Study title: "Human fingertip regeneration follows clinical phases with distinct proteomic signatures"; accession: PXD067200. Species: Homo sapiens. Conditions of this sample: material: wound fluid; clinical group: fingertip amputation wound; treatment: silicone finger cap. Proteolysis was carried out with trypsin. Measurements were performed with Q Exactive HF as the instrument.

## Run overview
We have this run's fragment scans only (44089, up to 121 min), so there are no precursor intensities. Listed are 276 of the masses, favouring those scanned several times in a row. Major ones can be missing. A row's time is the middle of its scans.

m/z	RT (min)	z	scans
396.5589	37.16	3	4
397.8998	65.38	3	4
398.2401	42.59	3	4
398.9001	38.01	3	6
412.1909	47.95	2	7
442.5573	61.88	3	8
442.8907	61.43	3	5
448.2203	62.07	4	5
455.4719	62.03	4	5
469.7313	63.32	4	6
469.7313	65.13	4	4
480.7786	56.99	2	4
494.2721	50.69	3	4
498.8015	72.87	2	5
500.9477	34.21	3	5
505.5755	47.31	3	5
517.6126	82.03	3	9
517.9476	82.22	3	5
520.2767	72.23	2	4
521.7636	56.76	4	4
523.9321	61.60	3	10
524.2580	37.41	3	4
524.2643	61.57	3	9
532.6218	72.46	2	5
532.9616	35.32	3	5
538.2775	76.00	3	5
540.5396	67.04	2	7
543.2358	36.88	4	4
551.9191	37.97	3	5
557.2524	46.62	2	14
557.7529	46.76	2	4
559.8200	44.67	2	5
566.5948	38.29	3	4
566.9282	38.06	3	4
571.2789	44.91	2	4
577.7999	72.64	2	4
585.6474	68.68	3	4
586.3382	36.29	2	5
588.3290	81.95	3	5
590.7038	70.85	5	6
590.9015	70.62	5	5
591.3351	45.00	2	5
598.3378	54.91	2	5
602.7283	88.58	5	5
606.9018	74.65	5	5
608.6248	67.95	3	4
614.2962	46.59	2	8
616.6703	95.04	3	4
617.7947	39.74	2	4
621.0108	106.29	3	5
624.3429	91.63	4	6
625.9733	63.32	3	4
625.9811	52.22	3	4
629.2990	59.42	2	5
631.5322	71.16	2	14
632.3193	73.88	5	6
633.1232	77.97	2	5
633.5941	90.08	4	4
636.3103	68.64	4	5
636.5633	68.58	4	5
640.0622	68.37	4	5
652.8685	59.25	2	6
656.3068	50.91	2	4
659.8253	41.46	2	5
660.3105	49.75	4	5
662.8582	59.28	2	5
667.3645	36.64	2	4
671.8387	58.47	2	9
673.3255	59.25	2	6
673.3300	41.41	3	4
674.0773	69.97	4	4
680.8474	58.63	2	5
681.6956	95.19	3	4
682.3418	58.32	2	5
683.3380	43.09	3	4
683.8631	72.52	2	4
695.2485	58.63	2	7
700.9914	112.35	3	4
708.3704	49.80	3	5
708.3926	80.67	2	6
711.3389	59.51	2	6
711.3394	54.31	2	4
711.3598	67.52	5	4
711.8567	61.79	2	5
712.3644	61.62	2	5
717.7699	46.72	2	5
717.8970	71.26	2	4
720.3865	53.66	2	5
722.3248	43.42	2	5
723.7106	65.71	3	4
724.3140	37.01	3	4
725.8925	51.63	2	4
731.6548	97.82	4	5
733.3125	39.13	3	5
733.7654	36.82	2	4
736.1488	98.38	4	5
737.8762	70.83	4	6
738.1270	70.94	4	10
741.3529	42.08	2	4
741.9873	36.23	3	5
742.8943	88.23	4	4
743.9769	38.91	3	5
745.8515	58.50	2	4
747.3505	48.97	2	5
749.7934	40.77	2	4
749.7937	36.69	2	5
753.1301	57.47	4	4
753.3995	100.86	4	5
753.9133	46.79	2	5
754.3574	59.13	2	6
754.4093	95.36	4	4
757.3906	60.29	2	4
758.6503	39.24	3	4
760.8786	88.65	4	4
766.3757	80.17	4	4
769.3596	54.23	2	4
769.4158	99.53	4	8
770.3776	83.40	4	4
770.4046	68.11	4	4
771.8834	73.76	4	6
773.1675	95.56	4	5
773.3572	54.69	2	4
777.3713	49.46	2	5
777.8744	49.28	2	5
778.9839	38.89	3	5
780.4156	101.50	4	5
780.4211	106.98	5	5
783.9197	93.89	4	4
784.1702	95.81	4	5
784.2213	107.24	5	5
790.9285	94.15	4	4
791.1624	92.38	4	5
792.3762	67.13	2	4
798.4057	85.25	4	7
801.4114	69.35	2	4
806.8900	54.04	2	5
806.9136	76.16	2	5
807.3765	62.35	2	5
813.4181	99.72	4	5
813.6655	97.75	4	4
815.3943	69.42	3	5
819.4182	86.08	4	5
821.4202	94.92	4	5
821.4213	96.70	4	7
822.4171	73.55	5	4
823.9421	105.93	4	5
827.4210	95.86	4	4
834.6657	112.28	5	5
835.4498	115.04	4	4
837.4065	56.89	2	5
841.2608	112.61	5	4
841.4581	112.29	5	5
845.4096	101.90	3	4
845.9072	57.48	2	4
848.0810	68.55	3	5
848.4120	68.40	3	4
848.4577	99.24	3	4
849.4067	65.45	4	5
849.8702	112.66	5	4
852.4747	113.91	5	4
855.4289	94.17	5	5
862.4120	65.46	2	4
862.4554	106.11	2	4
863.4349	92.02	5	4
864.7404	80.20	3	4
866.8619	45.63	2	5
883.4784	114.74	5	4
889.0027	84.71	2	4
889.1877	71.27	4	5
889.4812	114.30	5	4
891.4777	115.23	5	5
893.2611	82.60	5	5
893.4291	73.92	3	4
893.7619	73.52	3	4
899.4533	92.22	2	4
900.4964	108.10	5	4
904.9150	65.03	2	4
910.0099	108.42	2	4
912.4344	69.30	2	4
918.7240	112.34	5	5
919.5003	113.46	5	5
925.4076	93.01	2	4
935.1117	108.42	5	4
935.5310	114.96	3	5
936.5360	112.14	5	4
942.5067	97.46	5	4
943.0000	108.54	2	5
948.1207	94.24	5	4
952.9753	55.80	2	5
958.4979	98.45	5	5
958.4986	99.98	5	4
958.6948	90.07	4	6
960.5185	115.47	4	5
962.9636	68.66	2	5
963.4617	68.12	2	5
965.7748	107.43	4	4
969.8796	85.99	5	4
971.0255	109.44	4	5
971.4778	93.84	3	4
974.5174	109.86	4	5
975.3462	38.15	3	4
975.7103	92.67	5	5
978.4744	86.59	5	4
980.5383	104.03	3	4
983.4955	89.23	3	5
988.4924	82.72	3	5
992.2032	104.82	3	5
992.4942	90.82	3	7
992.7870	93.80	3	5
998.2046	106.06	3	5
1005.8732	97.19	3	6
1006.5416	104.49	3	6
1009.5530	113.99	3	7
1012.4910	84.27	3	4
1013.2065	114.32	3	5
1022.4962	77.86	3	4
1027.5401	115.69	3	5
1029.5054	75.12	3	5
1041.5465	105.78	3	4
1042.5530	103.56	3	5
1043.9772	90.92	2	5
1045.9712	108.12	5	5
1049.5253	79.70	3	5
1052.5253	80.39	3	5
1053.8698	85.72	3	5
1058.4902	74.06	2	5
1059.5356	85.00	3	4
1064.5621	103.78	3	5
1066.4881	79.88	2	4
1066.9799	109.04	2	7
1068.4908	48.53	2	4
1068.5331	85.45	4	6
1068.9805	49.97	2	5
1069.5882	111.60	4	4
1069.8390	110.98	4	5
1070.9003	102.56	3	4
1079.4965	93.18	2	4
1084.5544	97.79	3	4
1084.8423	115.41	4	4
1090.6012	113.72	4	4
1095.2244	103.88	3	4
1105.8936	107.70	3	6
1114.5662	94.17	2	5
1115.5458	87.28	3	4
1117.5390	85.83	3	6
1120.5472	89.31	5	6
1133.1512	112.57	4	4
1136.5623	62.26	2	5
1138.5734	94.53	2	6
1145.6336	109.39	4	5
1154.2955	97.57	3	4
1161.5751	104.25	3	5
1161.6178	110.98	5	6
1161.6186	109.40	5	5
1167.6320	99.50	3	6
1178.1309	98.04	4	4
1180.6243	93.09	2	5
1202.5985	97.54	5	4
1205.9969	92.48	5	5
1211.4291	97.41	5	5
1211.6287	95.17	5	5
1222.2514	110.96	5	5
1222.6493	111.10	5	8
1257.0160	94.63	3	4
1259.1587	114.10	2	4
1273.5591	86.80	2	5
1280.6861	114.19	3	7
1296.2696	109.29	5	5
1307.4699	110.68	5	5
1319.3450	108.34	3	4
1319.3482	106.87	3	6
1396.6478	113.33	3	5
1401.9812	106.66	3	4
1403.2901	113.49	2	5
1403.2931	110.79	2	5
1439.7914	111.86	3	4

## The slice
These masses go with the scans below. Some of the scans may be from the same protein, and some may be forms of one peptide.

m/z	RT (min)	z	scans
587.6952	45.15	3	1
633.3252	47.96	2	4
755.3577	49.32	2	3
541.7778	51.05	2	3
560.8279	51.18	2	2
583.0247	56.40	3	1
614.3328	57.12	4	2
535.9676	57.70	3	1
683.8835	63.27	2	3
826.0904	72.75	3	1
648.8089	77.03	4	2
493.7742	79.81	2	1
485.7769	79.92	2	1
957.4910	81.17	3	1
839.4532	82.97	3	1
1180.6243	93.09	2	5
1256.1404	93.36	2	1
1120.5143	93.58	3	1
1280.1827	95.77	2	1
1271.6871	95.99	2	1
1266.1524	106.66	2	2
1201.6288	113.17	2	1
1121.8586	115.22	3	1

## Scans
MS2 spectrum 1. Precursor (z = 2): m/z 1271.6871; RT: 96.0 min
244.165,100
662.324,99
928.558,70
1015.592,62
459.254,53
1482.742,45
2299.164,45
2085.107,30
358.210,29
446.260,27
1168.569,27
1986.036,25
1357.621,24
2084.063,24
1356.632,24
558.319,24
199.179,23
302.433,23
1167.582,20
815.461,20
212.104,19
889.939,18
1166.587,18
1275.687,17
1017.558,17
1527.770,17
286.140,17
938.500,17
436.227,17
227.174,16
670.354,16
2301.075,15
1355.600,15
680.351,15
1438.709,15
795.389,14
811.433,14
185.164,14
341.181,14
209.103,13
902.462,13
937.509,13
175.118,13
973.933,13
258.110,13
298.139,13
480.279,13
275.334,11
Best hit: none found

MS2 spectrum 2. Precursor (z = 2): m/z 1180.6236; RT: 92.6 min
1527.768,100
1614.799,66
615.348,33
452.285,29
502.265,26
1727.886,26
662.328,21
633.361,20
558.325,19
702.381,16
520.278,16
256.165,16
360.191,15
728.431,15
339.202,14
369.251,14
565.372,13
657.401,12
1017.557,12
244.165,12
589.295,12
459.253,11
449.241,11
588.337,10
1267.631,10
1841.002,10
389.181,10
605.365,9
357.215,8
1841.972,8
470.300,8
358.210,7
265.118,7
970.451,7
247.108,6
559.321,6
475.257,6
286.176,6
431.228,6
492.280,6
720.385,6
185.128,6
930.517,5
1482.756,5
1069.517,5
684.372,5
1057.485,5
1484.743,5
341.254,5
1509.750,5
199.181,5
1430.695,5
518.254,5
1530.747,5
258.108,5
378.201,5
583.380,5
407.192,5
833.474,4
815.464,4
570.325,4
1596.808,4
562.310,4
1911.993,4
Best hit: YTIAALLSPYSYSTTAVVTNPK
Confidence: 0.99
Ion assignments:
y2 244.165
y3 358.210
y4 459.253
y5 558.325
y6 657.401
y7 728.431
y10 1017.557
y12 1267.631
y14 1527.768
y15 1614.799
y16 1727.886
y18 1911.993
b2 265.118
b3 378.201
b4 449.241
b5 520.278
b6 633.361
b8 833.474
b9 930.517
y14-H2O 1509.750
y15-H2O 1596.808
b2-H2O 247.108
b3-H2O 360.191
b4-H2O 431.228
b5-H2O 502.265
b6-H2O 615.348
b8-H2O 815.464
a5 492.280
a6 605.365
internal IA 185.128
internal IAA 256.165
internal TIA 286.176
internal TIAA 357.215
internal IAAL 369.251

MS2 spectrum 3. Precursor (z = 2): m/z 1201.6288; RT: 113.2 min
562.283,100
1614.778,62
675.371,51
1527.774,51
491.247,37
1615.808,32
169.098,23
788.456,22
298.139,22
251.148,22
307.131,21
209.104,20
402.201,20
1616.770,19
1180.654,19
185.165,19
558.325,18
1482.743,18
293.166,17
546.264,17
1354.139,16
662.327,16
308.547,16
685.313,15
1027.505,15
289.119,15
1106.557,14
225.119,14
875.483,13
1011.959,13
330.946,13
Best hit: [+42.0106]-YTIAALLSPYSYSTTAVVTNPK
Confidence: 0.40
Ion assignments:
y5 558.325
y14 1527.774
y15 1614.778
b2 307.131
b4 491.247
b5 562.283
b6 675.371
b7 788.456
b8 875.483
b2-H2O 289.119
b3-H2O 402.201

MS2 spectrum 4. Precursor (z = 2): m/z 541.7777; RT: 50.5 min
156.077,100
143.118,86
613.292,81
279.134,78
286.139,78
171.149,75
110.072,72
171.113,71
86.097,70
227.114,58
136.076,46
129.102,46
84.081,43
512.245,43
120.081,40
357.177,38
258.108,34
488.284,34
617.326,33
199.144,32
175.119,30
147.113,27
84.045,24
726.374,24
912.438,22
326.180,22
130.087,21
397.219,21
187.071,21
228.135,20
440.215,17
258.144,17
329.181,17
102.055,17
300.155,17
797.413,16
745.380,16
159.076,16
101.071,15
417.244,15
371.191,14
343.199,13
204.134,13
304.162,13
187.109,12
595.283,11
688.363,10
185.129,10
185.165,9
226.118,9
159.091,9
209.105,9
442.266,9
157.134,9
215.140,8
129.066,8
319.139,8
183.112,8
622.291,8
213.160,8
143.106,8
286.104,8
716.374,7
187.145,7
Best hit: VAE[+57.0215]IEHAEK
Confidence: 0.80
Other candidates: [+57.0215]-VAEIEHAEK [0.05]
Ion assignments for the leading candidate:
y1 147.113
y5 613.292
y6 726.374
y7 912.438
b2 171.113
b3 357.177
y1-H2O 129.102
y1-NH3 130.087
y2-H2O 258.144
y5-H2O 595.283
a2 143.118
a3 329.181
internal AE[+57.0215]I 371.191
imm(E-H2O) 84.045
imm(K-NH3) 84.081
imm(L/I) 86.097
imm(E) 102.055
imm(H) 110.072

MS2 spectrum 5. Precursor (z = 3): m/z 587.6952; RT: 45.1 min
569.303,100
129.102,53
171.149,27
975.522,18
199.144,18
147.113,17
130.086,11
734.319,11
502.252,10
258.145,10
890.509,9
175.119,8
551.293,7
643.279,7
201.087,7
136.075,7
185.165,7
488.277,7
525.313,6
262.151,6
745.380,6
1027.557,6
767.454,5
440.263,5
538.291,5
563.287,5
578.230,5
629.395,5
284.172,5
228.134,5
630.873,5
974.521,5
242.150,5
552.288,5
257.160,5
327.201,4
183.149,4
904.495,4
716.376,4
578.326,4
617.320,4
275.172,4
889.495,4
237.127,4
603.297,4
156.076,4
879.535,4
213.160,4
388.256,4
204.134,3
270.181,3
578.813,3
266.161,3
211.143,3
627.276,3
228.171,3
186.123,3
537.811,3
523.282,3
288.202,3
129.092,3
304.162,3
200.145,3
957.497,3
Best hit: KVIEK[+57.0215]VQHIQLLQK
Confidence: 0.30
Other candidates: KVIE[+57.0215]KVQHIQLLQK [0.05]
Ion assignments for the leading candidate:
y1 147.113
y2 275.172
y3 388.256
y5 629.395
y7 879.535
y12^2 767.454
b2 228.171
b10^2 630.873
y1-H2O 129.102
y1-NH3 130.086
y2-H2O 257.160
y2-NH3 258.145
b2-NH3 211.143

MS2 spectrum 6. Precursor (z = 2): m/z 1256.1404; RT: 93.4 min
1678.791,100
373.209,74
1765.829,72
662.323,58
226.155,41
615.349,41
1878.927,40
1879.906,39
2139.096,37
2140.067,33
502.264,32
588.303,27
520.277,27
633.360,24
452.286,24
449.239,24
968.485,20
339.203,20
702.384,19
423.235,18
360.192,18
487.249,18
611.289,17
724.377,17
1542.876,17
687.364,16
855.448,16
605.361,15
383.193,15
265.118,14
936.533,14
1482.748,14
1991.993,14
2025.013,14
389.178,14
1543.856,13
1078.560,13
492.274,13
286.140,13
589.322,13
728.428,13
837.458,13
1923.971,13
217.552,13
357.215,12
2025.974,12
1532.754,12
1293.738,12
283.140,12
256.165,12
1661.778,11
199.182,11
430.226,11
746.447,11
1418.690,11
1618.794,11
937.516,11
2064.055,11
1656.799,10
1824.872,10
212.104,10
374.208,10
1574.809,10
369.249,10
Best hit: no confident match

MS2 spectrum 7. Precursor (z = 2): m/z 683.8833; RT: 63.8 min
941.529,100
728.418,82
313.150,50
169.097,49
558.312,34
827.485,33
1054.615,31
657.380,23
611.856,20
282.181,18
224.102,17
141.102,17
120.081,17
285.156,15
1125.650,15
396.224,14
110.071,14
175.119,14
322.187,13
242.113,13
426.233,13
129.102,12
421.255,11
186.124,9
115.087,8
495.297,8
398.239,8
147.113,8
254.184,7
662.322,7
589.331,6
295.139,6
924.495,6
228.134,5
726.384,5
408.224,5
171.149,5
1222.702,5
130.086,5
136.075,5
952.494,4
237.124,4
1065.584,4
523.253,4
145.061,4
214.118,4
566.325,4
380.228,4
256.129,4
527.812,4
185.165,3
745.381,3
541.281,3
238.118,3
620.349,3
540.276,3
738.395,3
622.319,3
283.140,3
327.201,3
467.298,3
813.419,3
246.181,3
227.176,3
Best hit: GSPAINVAVHVFR
Confidence: 0.99
Ion assignments:
y1 175.119
y2 322.187
y3 421.255
y4 558.312
y5 657.380
y6 728.418
y7 827.485
y8 941.529
y9 1054.615
y9^2 527.812
y10 1125.650
y11 1222.702
y11^2 611.856
b2 145.061
b3 242.113
b4 313.150
b5 426.233
b6 540.276
y8-NH3 924.495
b3-H2O 224.102
b4-H2O 295.139
b5-H2O 408.224
b6-NH3 523.253
b7-NH3 622.319
a3 214.118
a4 285.156
a5 398.239
internal PA-CO 141.102
internal PA 169.097
internal IN 228.134
internal SPA-H2O 238.118
internal SPA 256.129
internal PAI 282.181
internal INV 327.201
internal PAIN 396.224
internal PAINVA 566.325
imm(H) 110.071
imm(F) 120.081

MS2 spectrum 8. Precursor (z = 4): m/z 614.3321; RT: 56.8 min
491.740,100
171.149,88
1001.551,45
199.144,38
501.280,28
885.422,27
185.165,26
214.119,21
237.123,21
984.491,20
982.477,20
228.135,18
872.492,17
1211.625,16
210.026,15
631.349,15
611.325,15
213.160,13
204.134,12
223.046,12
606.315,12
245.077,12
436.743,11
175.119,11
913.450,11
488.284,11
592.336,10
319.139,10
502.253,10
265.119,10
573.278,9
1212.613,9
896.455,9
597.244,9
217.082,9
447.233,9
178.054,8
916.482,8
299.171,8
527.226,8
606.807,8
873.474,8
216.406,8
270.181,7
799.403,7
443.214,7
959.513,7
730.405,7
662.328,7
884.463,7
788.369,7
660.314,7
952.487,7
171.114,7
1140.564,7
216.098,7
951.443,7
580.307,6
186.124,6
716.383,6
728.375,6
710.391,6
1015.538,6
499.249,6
Best hit: no peptide assigned

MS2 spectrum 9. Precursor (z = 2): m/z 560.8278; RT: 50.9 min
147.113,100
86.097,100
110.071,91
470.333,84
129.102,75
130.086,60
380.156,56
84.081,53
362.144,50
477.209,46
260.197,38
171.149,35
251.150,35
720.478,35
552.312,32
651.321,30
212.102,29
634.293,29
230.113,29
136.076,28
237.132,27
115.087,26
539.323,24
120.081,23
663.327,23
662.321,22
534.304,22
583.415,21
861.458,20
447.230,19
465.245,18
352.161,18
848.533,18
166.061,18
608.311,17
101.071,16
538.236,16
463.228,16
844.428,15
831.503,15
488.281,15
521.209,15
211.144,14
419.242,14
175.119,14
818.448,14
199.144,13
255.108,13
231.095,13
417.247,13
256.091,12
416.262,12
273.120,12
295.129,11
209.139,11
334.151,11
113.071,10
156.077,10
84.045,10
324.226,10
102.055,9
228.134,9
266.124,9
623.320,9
Best hit: DR[+0.9840]QHLPLIK
Confidence: 0.90
Ion assignments:
y1 147.113
y2 260.197
y4 470.333
y5 583.415
y6 720.478
y7 848.533
b2 273.120
b4 538.236
b5 651.321
b7 861.458
y1-H2O 129.102
y1-NH3 130.086
y7-NH3 831.503
y7-NH3^2 416.262
b2-H2O 255.108
b2-NH3 256.091
b4-NH3 521.209
b5-NH3 634.293
b7-NH3 844.428
parent-NH3^2 552.312
internal LP 211.144
internal HL 251.150
internal QH 266.124
internal LPL 324.226
imm(Q-NH3) 84.045
imm(K-NH3) 84.081
imm(L/I) 86.097
imm(Q) 101.071
imm(H) 110.071

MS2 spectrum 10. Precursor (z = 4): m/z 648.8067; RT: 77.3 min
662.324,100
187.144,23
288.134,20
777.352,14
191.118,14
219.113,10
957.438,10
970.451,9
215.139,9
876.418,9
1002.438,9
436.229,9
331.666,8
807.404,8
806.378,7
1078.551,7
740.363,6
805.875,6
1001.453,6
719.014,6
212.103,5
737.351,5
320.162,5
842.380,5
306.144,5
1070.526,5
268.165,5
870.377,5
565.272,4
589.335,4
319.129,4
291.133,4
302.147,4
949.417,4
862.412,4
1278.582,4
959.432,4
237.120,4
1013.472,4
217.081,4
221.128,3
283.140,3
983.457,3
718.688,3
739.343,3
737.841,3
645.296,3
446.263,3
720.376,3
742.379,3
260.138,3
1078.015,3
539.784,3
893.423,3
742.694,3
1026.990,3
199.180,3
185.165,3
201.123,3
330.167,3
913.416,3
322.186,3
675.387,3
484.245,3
Best hit: unidentified

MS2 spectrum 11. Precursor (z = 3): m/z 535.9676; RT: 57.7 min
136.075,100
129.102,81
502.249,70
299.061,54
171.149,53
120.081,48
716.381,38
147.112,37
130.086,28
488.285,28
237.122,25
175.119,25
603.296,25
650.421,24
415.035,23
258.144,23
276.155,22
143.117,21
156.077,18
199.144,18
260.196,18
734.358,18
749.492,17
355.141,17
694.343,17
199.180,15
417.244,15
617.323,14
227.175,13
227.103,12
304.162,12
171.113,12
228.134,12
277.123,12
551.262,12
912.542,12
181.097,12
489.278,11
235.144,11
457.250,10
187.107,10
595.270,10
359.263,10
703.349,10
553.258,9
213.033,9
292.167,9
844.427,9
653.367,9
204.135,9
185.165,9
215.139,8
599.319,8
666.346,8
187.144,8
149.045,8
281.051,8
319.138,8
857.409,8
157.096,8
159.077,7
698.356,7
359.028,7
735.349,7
Best hit: KESYSVYVYKVLK
Confidence: 0.99
Ion assignments:
y1 147.112
y2 260.196
y3 359.263
y5 650.421
y6 749.492
y7 912.542
b2 258.144
b5 595.270
b6 694.343
b7 857.409
y1-H2O 129.102
y1-NH3 130.086
b9-H2O^2 551.262
a6 666.346
imm(Y) 136.075

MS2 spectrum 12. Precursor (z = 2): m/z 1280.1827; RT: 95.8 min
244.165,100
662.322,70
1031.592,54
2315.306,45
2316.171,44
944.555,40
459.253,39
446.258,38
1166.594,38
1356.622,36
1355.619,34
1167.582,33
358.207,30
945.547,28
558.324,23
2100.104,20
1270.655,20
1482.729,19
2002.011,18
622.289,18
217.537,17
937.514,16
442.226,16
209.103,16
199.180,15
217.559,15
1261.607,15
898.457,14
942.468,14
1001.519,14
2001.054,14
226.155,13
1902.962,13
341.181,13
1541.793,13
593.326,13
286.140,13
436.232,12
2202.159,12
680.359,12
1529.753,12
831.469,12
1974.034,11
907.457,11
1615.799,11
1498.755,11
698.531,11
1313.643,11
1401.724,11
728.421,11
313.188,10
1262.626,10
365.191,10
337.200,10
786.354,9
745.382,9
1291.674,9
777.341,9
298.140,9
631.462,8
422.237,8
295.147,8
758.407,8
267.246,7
Best hit: none found

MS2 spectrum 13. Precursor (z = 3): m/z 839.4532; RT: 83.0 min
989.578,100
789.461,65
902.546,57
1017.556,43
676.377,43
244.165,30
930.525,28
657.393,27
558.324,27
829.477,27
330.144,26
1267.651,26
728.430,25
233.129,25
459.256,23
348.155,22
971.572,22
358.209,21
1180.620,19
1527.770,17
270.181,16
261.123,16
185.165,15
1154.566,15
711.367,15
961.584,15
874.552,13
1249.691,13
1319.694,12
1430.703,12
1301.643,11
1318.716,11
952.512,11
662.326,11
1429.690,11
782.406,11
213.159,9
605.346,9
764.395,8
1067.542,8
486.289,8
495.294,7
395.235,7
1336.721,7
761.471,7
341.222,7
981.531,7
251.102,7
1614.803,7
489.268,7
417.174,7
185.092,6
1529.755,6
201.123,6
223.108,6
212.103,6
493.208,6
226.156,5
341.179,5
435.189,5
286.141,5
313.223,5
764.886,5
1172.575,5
Compared with scan 2, the neutral mass is about 156.11 Da heavier. The peaks in common include that scan's y4, y5, y6, y7, y10, y12, y14 and y15. Shifted by that mass: that scan's b4 to 605.346 (b5 here), b5 to 676.377 (b6 here), b6 to 789.461 (b7 here), b8 to 989.578 (b9 here).
Best hit: RYTIAALLSPYSYSTTAVVTNPK
Confidence: 0.99
Ion assignments:
y2 244.165
y3 358.209
y4 459.256
y5 558.324
y6 657.393
y7 728.430
y8 829.477
y9 930.525
y10 1017.556
y11 1180.620
y12 1267.651
y13 1430.703
y14 1527.770
y14^2 764.395
y15 1614.803
b5 605.346
b6 676.377
b7 789.461
b7^2 395.235
b8 902.546
b9 989.578
b9^2 495.294
b11 1249.691
b12 1336.721
y2-H2O 226.156
y3-NH3 341.179
b9-H2O 971.572
b9-H2O^2 486.289
b12-H2O 1318.716
b12-NH3 1319.694
a7 761.471
a8 874.552
a9 961.584
internal SP 185.092
internal LS 201.123
internal NP 212.103
internal YS-CO 223.108
internal PY-CO 233.129
internal YS 251.102
internal PY 261.123
internal AVV 270.181
internal SPY-H2O 330.144
internal SPY 348.155
internal SPYS 435.189

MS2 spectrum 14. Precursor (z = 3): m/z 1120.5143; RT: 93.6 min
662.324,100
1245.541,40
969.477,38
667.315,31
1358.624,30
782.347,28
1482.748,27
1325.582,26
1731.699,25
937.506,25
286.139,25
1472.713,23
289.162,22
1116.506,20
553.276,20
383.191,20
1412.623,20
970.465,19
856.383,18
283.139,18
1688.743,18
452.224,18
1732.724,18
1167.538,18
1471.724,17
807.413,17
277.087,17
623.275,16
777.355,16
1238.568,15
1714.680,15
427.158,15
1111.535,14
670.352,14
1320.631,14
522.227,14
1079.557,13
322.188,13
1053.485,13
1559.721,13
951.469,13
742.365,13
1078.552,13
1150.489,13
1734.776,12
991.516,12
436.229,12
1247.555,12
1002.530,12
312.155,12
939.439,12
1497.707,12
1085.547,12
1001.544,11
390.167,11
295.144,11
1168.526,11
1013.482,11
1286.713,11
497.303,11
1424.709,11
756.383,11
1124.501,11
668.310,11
Best hit: DSHSLTTNIM[+15.9949]EILRGDFSSANN[+0.9840]RDNTYNR via the M+1 peak
Confidence: 0.40
Other candidates: DSHSLTTNIM[+15.9949]EILRGDFSSANNRDN[+0.9840]TYNR via the M+1 peak [0.25]; DSHSLTTNIM[+15.9949]EILRGDFSSAN[+0.9840]NRDNTYNR via the M+1 peak [0.20]
Ion assignments for the leading candidate:
y2 289.162
y3 452.224
y4 553.276
y5 667.315
y6 782.347
y8 1053.485
y10 1238.568
y11 1325.582
y12 1412.623
y15 1731.699
b4 427.158
b8 856.383
b9 969.477
b10 1116.506
b11 1245.541
b11^2 623.275
b12 1358.624
b13 1471.724
y9-NH3 1150.489
y15-NH3 1714.680
b5-H2O 522.227
b9-H2O 951.469
internal M[+15.9949]E 277.087
internal IM[+15.9949]E 390.167

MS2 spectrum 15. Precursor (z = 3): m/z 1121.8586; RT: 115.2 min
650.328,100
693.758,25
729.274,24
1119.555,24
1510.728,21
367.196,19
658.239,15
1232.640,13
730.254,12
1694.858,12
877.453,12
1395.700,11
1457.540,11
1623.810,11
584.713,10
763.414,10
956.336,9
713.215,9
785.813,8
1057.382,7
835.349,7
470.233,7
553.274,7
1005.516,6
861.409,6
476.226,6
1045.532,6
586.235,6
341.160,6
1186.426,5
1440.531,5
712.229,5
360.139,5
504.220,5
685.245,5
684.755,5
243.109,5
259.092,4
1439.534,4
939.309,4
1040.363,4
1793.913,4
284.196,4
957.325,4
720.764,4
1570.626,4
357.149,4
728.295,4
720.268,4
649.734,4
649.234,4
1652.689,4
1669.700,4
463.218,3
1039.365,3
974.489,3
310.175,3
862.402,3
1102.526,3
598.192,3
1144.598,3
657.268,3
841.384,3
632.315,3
Best hit: QPNC[+57.0215]DDPETEEAALVAIDYINQNLPWGYK
Confidence: 0.99
Ion assignments:
y2 310.175
y3 367.196
y4 553.274
y5 650.328
y6 763.414
y7 877.453
y8 1005.516
y9 1119.555
y10 1232.640
y11 1395.700
y12 1510.728
y13 1623.810
y14 1694.858
y15 1793.913
b8 956.336
b9 1057.382
b10 1186.426
b13 1457.540
b14 1570.626
b15 1669.700
y9-NH3 1102.526
b5-NH3 598.192
b6-H2O 712.229
b6-NH3 713.215
b8-NH3 939.309
b9-H2O 1039.365
b9-NH3 1040.363
b13-H2O 1439.534
b13-NH3 1440.531
internal NQ 243.109
internal EE 259.092
internal ALV 284.196
internal PWG 341.160
internal NQN 357.149
internal ETE 360.139
internal AIDY 463.218
internal INQN 470.233
internal PWGY 504.220
internal PETEE 586.235
internal PETEEA 657.268

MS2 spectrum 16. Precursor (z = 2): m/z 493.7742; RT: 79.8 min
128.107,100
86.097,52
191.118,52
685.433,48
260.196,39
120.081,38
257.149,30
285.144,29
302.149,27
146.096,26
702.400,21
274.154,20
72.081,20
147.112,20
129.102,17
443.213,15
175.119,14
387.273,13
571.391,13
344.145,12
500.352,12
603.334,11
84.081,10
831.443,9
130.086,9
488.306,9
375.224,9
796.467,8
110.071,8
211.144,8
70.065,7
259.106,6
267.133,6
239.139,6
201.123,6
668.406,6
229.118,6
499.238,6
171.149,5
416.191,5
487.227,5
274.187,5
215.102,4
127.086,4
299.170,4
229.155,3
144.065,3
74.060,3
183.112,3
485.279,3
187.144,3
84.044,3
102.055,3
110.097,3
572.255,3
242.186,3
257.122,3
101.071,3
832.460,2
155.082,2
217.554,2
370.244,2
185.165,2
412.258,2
Best hit: [+42.0106]-LEVDIDIK
Confidence: 0.90
Ion assignments:
y1 147.112
y2 260.196
y3 375.224
y4 488.306
y5 603.334
y6 702.400
y7 831.443
b2 285.144
b4 499.238
y1-H2O 129.102
y1-NH3 130.086
y2-H2O 242.186
b2-H2O 267.133
a1 128.107
a2 257.149
internal EV-CO 201.123
internal VD 215.102
internal EV 229.118
internal EVD 344.145
internal VDID 443.213
imm(V) 72.081
imm(E-H2O) 84.044
imm(K-NH3) 84.081
imm(L/I) 86.097
imm(E) 102.055

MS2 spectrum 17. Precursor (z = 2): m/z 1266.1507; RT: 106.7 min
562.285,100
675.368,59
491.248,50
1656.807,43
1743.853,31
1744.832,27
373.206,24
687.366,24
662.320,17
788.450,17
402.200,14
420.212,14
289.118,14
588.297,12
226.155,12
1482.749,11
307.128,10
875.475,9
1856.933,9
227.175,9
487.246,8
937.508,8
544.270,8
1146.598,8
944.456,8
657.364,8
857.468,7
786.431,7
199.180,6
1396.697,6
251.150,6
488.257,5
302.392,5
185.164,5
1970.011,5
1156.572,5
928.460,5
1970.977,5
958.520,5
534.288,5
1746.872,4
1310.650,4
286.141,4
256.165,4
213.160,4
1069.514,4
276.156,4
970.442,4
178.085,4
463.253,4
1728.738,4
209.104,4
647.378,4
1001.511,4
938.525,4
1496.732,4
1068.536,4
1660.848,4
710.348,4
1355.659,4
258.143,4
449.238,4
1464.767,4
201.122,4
Best hit: [+42.0106]-YTIAALLSPYSYSTTAVVTNPKE
Confidence: 0.90
Ion assignments:
y2 276.156
y3 373.206
y4 487.246
y5 588.297
y6 687.366
y7 786.431
y8 857.468
y9 958.520
y11 1146.598
y13 1396.697
y15 1656.807
y16 1743.853
y17 1856.933
y18 1970.011
b2 307.128
b3 420.212
b4 491.248
b5 562.285
b6 675.368
b7 788.450
b8 875.475
y2-H2O 258.143
b2-H2O 289.118
b3-H2O 402.200
b5-H2O 544.270
b6-H2O 657.364
a1 178.085
a4 463.253
a5 534.288
a6 647.378
internal LL-CO 199.180
internal LS 201.122
internal PK 226.155
internal LL 227.175
internal IAA 256.165

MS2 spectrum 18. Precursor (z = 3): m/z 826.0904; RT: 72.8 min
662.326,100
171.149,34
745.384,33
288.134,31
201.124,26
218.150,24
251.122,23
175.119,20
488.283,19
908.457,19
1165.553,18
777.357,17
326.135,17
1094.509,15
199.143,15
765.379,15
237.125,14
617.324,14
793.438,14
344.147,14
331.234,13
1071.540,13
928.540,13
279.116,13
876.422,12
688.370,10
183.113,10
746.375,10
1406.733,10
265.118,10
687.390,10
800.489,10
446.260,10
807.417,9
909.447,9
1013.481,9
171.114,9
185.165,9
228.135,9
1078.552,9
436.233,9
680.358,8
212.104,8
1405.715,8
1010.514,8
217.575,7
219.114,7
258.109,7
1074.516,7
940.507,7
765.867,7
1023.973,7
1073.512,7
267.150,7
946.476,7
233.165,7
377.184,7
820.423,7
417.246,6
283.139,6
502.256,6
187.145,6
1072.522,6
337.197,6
Best hit: EVDLKDYEDQQK[+57.0215]QLEQVIAK
Confidence: 0.25
Other candidates: EVDLKDYED[+57.0215]QQKQLEQVIAK [0.05]
Ion assignments for the leading candidate:
y2 218.150
y3 331.234
y7 800.489
y8 928.540
y13^2 807.417
y15^2 946.476
y16^2 1010.514
b3 344.147
b16^2 1023.973
b17^2 1073.512
b3-H2O 326.135
b12-H2O^2 765.867
a2 201.124
parent-NH3^3 820.423

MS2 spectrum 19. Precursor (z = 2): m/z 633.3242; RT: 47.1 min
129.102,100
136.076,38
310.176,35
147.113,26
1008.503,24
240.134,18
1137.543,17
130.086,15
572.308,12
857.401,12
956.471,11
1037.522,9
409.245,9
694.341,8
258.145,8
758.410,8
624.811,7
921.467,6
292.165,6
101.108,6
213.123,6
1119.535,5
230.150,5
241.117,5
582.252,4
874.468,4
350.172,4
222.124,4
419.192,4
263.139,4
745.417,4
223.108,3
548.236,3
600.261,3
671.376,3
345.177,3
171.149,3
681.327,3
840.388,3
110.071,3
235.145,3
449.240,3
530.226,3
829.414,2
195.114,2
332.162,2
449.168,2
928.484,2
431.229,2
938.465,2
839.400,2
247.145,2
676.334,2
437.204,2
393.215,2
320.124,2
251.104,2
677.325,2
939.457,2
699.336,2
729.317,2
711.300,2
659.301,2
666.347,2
Relative to scan 11, this peptide measures about 340.25 Da lighter. Recurring here: scan 11's b2, b6, b7 and y1. Shifted by that mass: scan 11's y5 to 310.176 (y2 here), y6 to 409.245 (y3 here), y7 to 572.308 (y4 here).
Best hit: KESYSVYVYK
Confidence: 0.99
Ion assignments:
y1 147.113
y2 310.176
y3 409.245
y4 572.308
y5 671.376
y6 758.410
y7 921.467
y8 1008.503
y9 1137.543
b2 258.145
b3 345.177
b6 694.341
b7 857.401
b8 956.471
b9 1119.535
y1-H2O 129.102
y1-NH3 130.086
y2-H2O 292.165
b2-H2O 240.134
b2-NH3 241.117
b6-H2O 676.334
b7-H2O 839.400
b8-H2O 938.465
a1 101.108
a2 230.150
a6 666.347
a7 829.414
parent-NH3^2 624.811
internal SY-CO 223.108
internal VY-CO 235.145
internal SY 251.104
internal VY 263.139
internal YSV-H2O 332.162
internal YSV 350.172
internal SYSV 437.204
internal SVYV 449.240
imm(Y) 136.076

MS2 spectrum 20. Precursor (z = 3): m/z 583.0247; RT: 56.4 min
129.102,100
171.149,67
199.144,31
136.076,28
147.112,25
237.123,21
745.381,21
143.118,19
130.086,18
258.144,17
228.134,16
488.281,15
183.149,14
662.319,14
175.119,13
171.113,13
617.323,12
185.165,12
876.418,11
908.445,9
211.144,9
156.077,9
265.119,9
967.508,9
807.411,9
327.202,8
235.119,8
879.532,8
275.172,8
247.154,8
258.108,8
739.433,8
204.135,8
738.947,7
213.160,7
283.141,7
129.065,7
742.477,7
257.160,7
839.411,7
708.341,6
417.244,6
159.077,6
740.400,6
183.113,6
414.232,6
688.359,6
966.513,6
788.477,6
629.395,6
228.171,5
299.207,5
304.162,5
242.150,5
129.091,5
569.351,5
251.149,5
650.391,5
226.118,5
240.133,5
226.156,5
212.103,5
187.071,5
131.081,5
Best hit: KVIEK[+43.0058]VQHIQLLQK
Confidence: 0.20
Other candidates: K[+43.0058]VIEKVQHIQLLQK [0.15]
Ion assignments for the leading candidate:
y1 147.112
y2 275.172
y5 629.395
y6 742.477
y7 879.532
b2 228.171
y1-H2O 129.102
y1-NH3 130.086
y2-H2O 257.160
y2-NH3 258.144
b2-NH3 211.144

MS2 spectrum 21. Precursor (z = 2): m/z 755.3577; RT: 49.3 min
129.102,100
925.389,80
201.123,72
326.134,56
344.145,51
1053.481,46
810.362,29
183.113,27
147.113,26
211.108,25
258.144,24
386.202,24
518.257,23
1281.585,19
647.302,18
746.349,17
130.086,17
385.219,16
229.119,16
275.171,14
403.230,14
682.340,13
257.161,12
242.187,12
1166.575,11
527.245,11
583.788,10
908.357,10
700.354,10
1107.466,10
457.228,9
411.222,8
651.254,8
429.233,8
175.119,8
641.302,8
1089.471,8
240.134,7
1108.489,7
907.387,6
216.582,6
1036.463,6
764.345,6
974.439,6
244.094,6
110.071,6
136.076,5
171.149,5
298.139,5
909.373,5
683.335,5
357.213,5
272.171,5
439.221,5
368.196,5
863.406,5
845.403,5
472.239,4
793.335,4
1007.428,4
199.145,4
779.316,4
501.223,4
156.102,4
Best hit: EVDLKDYEDQQK
Confidence: 0.99
Ion assignments:
y1 147.113
y2 275.171
y3 403.230
y4 518.257
y5 647.302
y6 810.362
y7 925.389
y8 1053.481
y8^2 527.245
y9 1166.575
y9^2 583.788
y10 1281.585
y10^2 641.302
b2 229.119
b3 344.145
b4 457.228
b6 700.354
b7 863.406
y1-H2O 129.102
y1-NH3 130.086
y2-H2O 257.161
y2-NH3 258.144
y3-H2O 385.219
y3-NH3 386.202
y6-NH3 793.335
y7-H2O 907.387
y7-NH3 908.357
y8-NH3 1036.463
b2-H2O 211.108
b3-H2O 326.134
b4-H2O 439.221
b6-H2O 682.340
b7-H2O 845.403
b8-H2O 974.439
b9-H2O 1089.471
a2 201.123
a4 429.233
parent-H2O^2 746.349
internal LK 242.187
internal DQ 244.094
internal DLK 357.213
internal DLKD 472.239
imm(Y) 136.076

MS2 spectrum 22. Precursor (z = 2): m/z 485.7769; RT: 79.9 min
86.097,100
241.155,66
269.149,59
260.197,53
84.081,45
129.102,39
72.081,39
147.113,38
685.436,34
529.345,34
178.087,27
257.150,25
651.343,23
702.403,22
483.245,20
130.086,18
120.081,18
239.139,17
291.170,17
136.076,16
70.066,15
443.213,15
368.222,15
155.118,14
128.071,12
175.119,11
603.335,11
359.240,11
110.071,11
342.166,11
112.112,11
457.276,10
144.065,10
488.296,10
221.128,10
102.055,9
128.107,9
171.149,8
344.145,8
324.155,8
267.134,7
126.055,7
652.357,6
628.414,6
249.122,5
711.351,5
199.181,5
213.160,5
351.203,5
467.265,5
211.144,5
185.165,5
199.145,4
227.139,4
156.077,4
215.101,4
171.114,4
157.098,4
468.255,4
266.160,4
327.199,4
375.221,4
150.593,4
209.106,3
Relative to scan 16, this peptide measures about 15.99 Da lighter. Shared peaks include that scan's y1, y2, y3, y5 and y6. Shifted by that mass: scan 16's b2 to 269.149, b4 to 483.245.
Best hit: [+26.0157]-LEVDIDIK
Confidence: 0.90
Ion assignments:
y1 147.113
y2 260.197
y3 375.221
y5 603.335
y6 702.403
b2 269.149
b3 368.222
b4 483.245
b6 711.351
y1-H2O 129.102
y1-NH3 130.086
a1 112.112
a2 241.155
internal VD 215.101
internal EVD 344.145
internal VDID 443.213
imm(V) 72.081
imm(K-NH3) 84.081
imm(L/I) 86.097
imm(E) 102.055

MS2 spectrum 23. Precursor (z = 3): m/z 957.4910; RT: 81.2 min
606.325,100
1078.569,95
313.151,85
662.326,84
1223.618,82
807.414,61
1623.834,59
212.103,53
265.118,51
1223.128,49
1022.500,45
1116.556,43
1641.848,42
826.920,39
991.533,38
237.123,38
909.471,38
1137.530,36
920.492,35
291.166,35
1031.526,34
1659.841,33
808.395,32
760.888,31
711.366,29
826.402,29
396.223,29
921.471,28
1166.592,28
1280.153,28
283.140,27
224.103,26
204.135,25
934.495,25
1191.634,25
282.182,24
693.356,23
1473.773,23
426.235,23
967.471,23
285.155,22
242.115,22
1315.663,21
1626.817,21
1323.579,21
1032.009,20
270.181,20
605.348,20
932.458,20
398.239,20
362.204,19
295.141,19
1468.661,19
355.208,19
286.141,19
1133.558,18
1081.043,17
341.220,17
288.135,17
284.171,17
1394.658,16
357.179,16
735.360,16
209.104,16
Against scan 7, the neutral mass is about 1503.70 Da heavier. Recurring here: scan 7's b3, b4 and b5.
Best hit: GSPAINVAVHVFRKAADDTWEPFASGK
Confidence: 0.99
Ion assignments:
y2 204.135
y3 291.166
y4 362.204
y6 606.325
y7 735.360
y9 1022.500
y10 1137.530
y12 1323.579
y18^2 1031.526
y19^2 1081.043
y20^2 1116.556
y22^2 1223.128
y25^3 909.471
b3 242.115
b4 313.151
b5 426.235
b3-H2O 224.103
b4-H2O 295.141
b8-NH3 693.356
a4 285.155
a5 398.239
internal VAV 270.181
internal PAI 282.182
internal PAIN 396.223

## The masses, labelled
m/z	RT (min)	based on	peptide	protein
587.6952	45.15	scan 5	KVIEK[+57.0215]VQHIQLLQK (only a guess)	FGA, if the peptide is right
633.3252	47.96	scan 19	KESYSVYVYK	H2BC5 (or a close relative)
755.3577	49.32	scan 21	EVDLKDYEDQQK	FGA
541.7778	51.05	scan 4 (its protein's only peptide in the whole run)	VAE[+57.0215]IEHAEK (site uncertain)	CCT2 (rests on one peptide)
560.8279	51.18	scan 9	DR[+0.9840]QHLPLIK	FGA
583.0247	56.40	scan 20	KVIEK[+43.0058]VQHIQLLQK (only a guess)	FGA, if the peptide is right
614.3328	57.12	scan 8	unlabelled	-
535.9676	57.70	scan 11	KESYSVYVYKVLK	H2BC5 (or a close relative)
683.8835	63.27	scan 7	GSPAINVAVHVFR	TTR
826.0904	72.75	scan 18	EVDLKDYEDQQK[+57.0215]QLEQVIAK (only a guess)	FGA, if the peptide is right
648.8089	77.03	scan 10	unlabelled	-
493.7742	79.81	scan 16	[+42.0106]-LEVDIDIK	FGA
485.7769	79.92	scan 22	[+26.0157]-LEVDIDIK	FGA
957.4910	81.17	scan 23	GSPAINVAVHVFRKAADDTWEPFASGK	TTR
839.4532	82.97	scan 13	RYTIAALLSPYSYSTTAVVTNPK	TTR
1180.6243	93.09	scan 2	YTIAALLSPYSYSTTAVVTNPK	TTR
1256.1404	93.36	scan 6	unlabelled	-
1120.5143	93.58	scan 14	DSHSLTTNIM[+15.9949]EILRGDFSSANN[+0.9840]RDNTYNR via the M+1 peak (uncertain)	FGA
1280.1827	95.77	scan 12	unlabelled	-
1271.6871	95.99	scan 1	unlabelled	-
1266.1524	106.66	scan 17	[+42.0106]-YTIAALLSPYSYSTTAVVTNPKE	TTR
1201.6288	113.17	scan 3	[+42.0106]-YTIAALLSPYSYSTTAVVTNPK (only a guess)	TTR, if the peptide is right
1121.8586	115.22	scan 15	QPNC[+57.0215]DDPETEEAALVAIDYINQNLPWGYK	AHSG

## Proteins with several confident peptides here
- Scans 2, 7, 13, 17 and 23: 5 peptides of Transthyretin (TTR, P02766). These scans cover residues 42-68 and 124-147 of its 147 residues. Scan 3 may belong here too.
- Scans 9, 14, 16, 21 and 22: 4 peptides of Fibrinogen alpha chain (FGA, P02671). These scans cover residues 101-129, 169-176, 191-202 and 217-225 of its 866 residues. Scans 5, 18 and 20 may belong here too.
- Scans 11 and 19: 2 peptides of Histone H2B type 1-D (H2BC5, P58876). These scans cover residues 35-47 of its 126 residues. Each could also come from a close relative.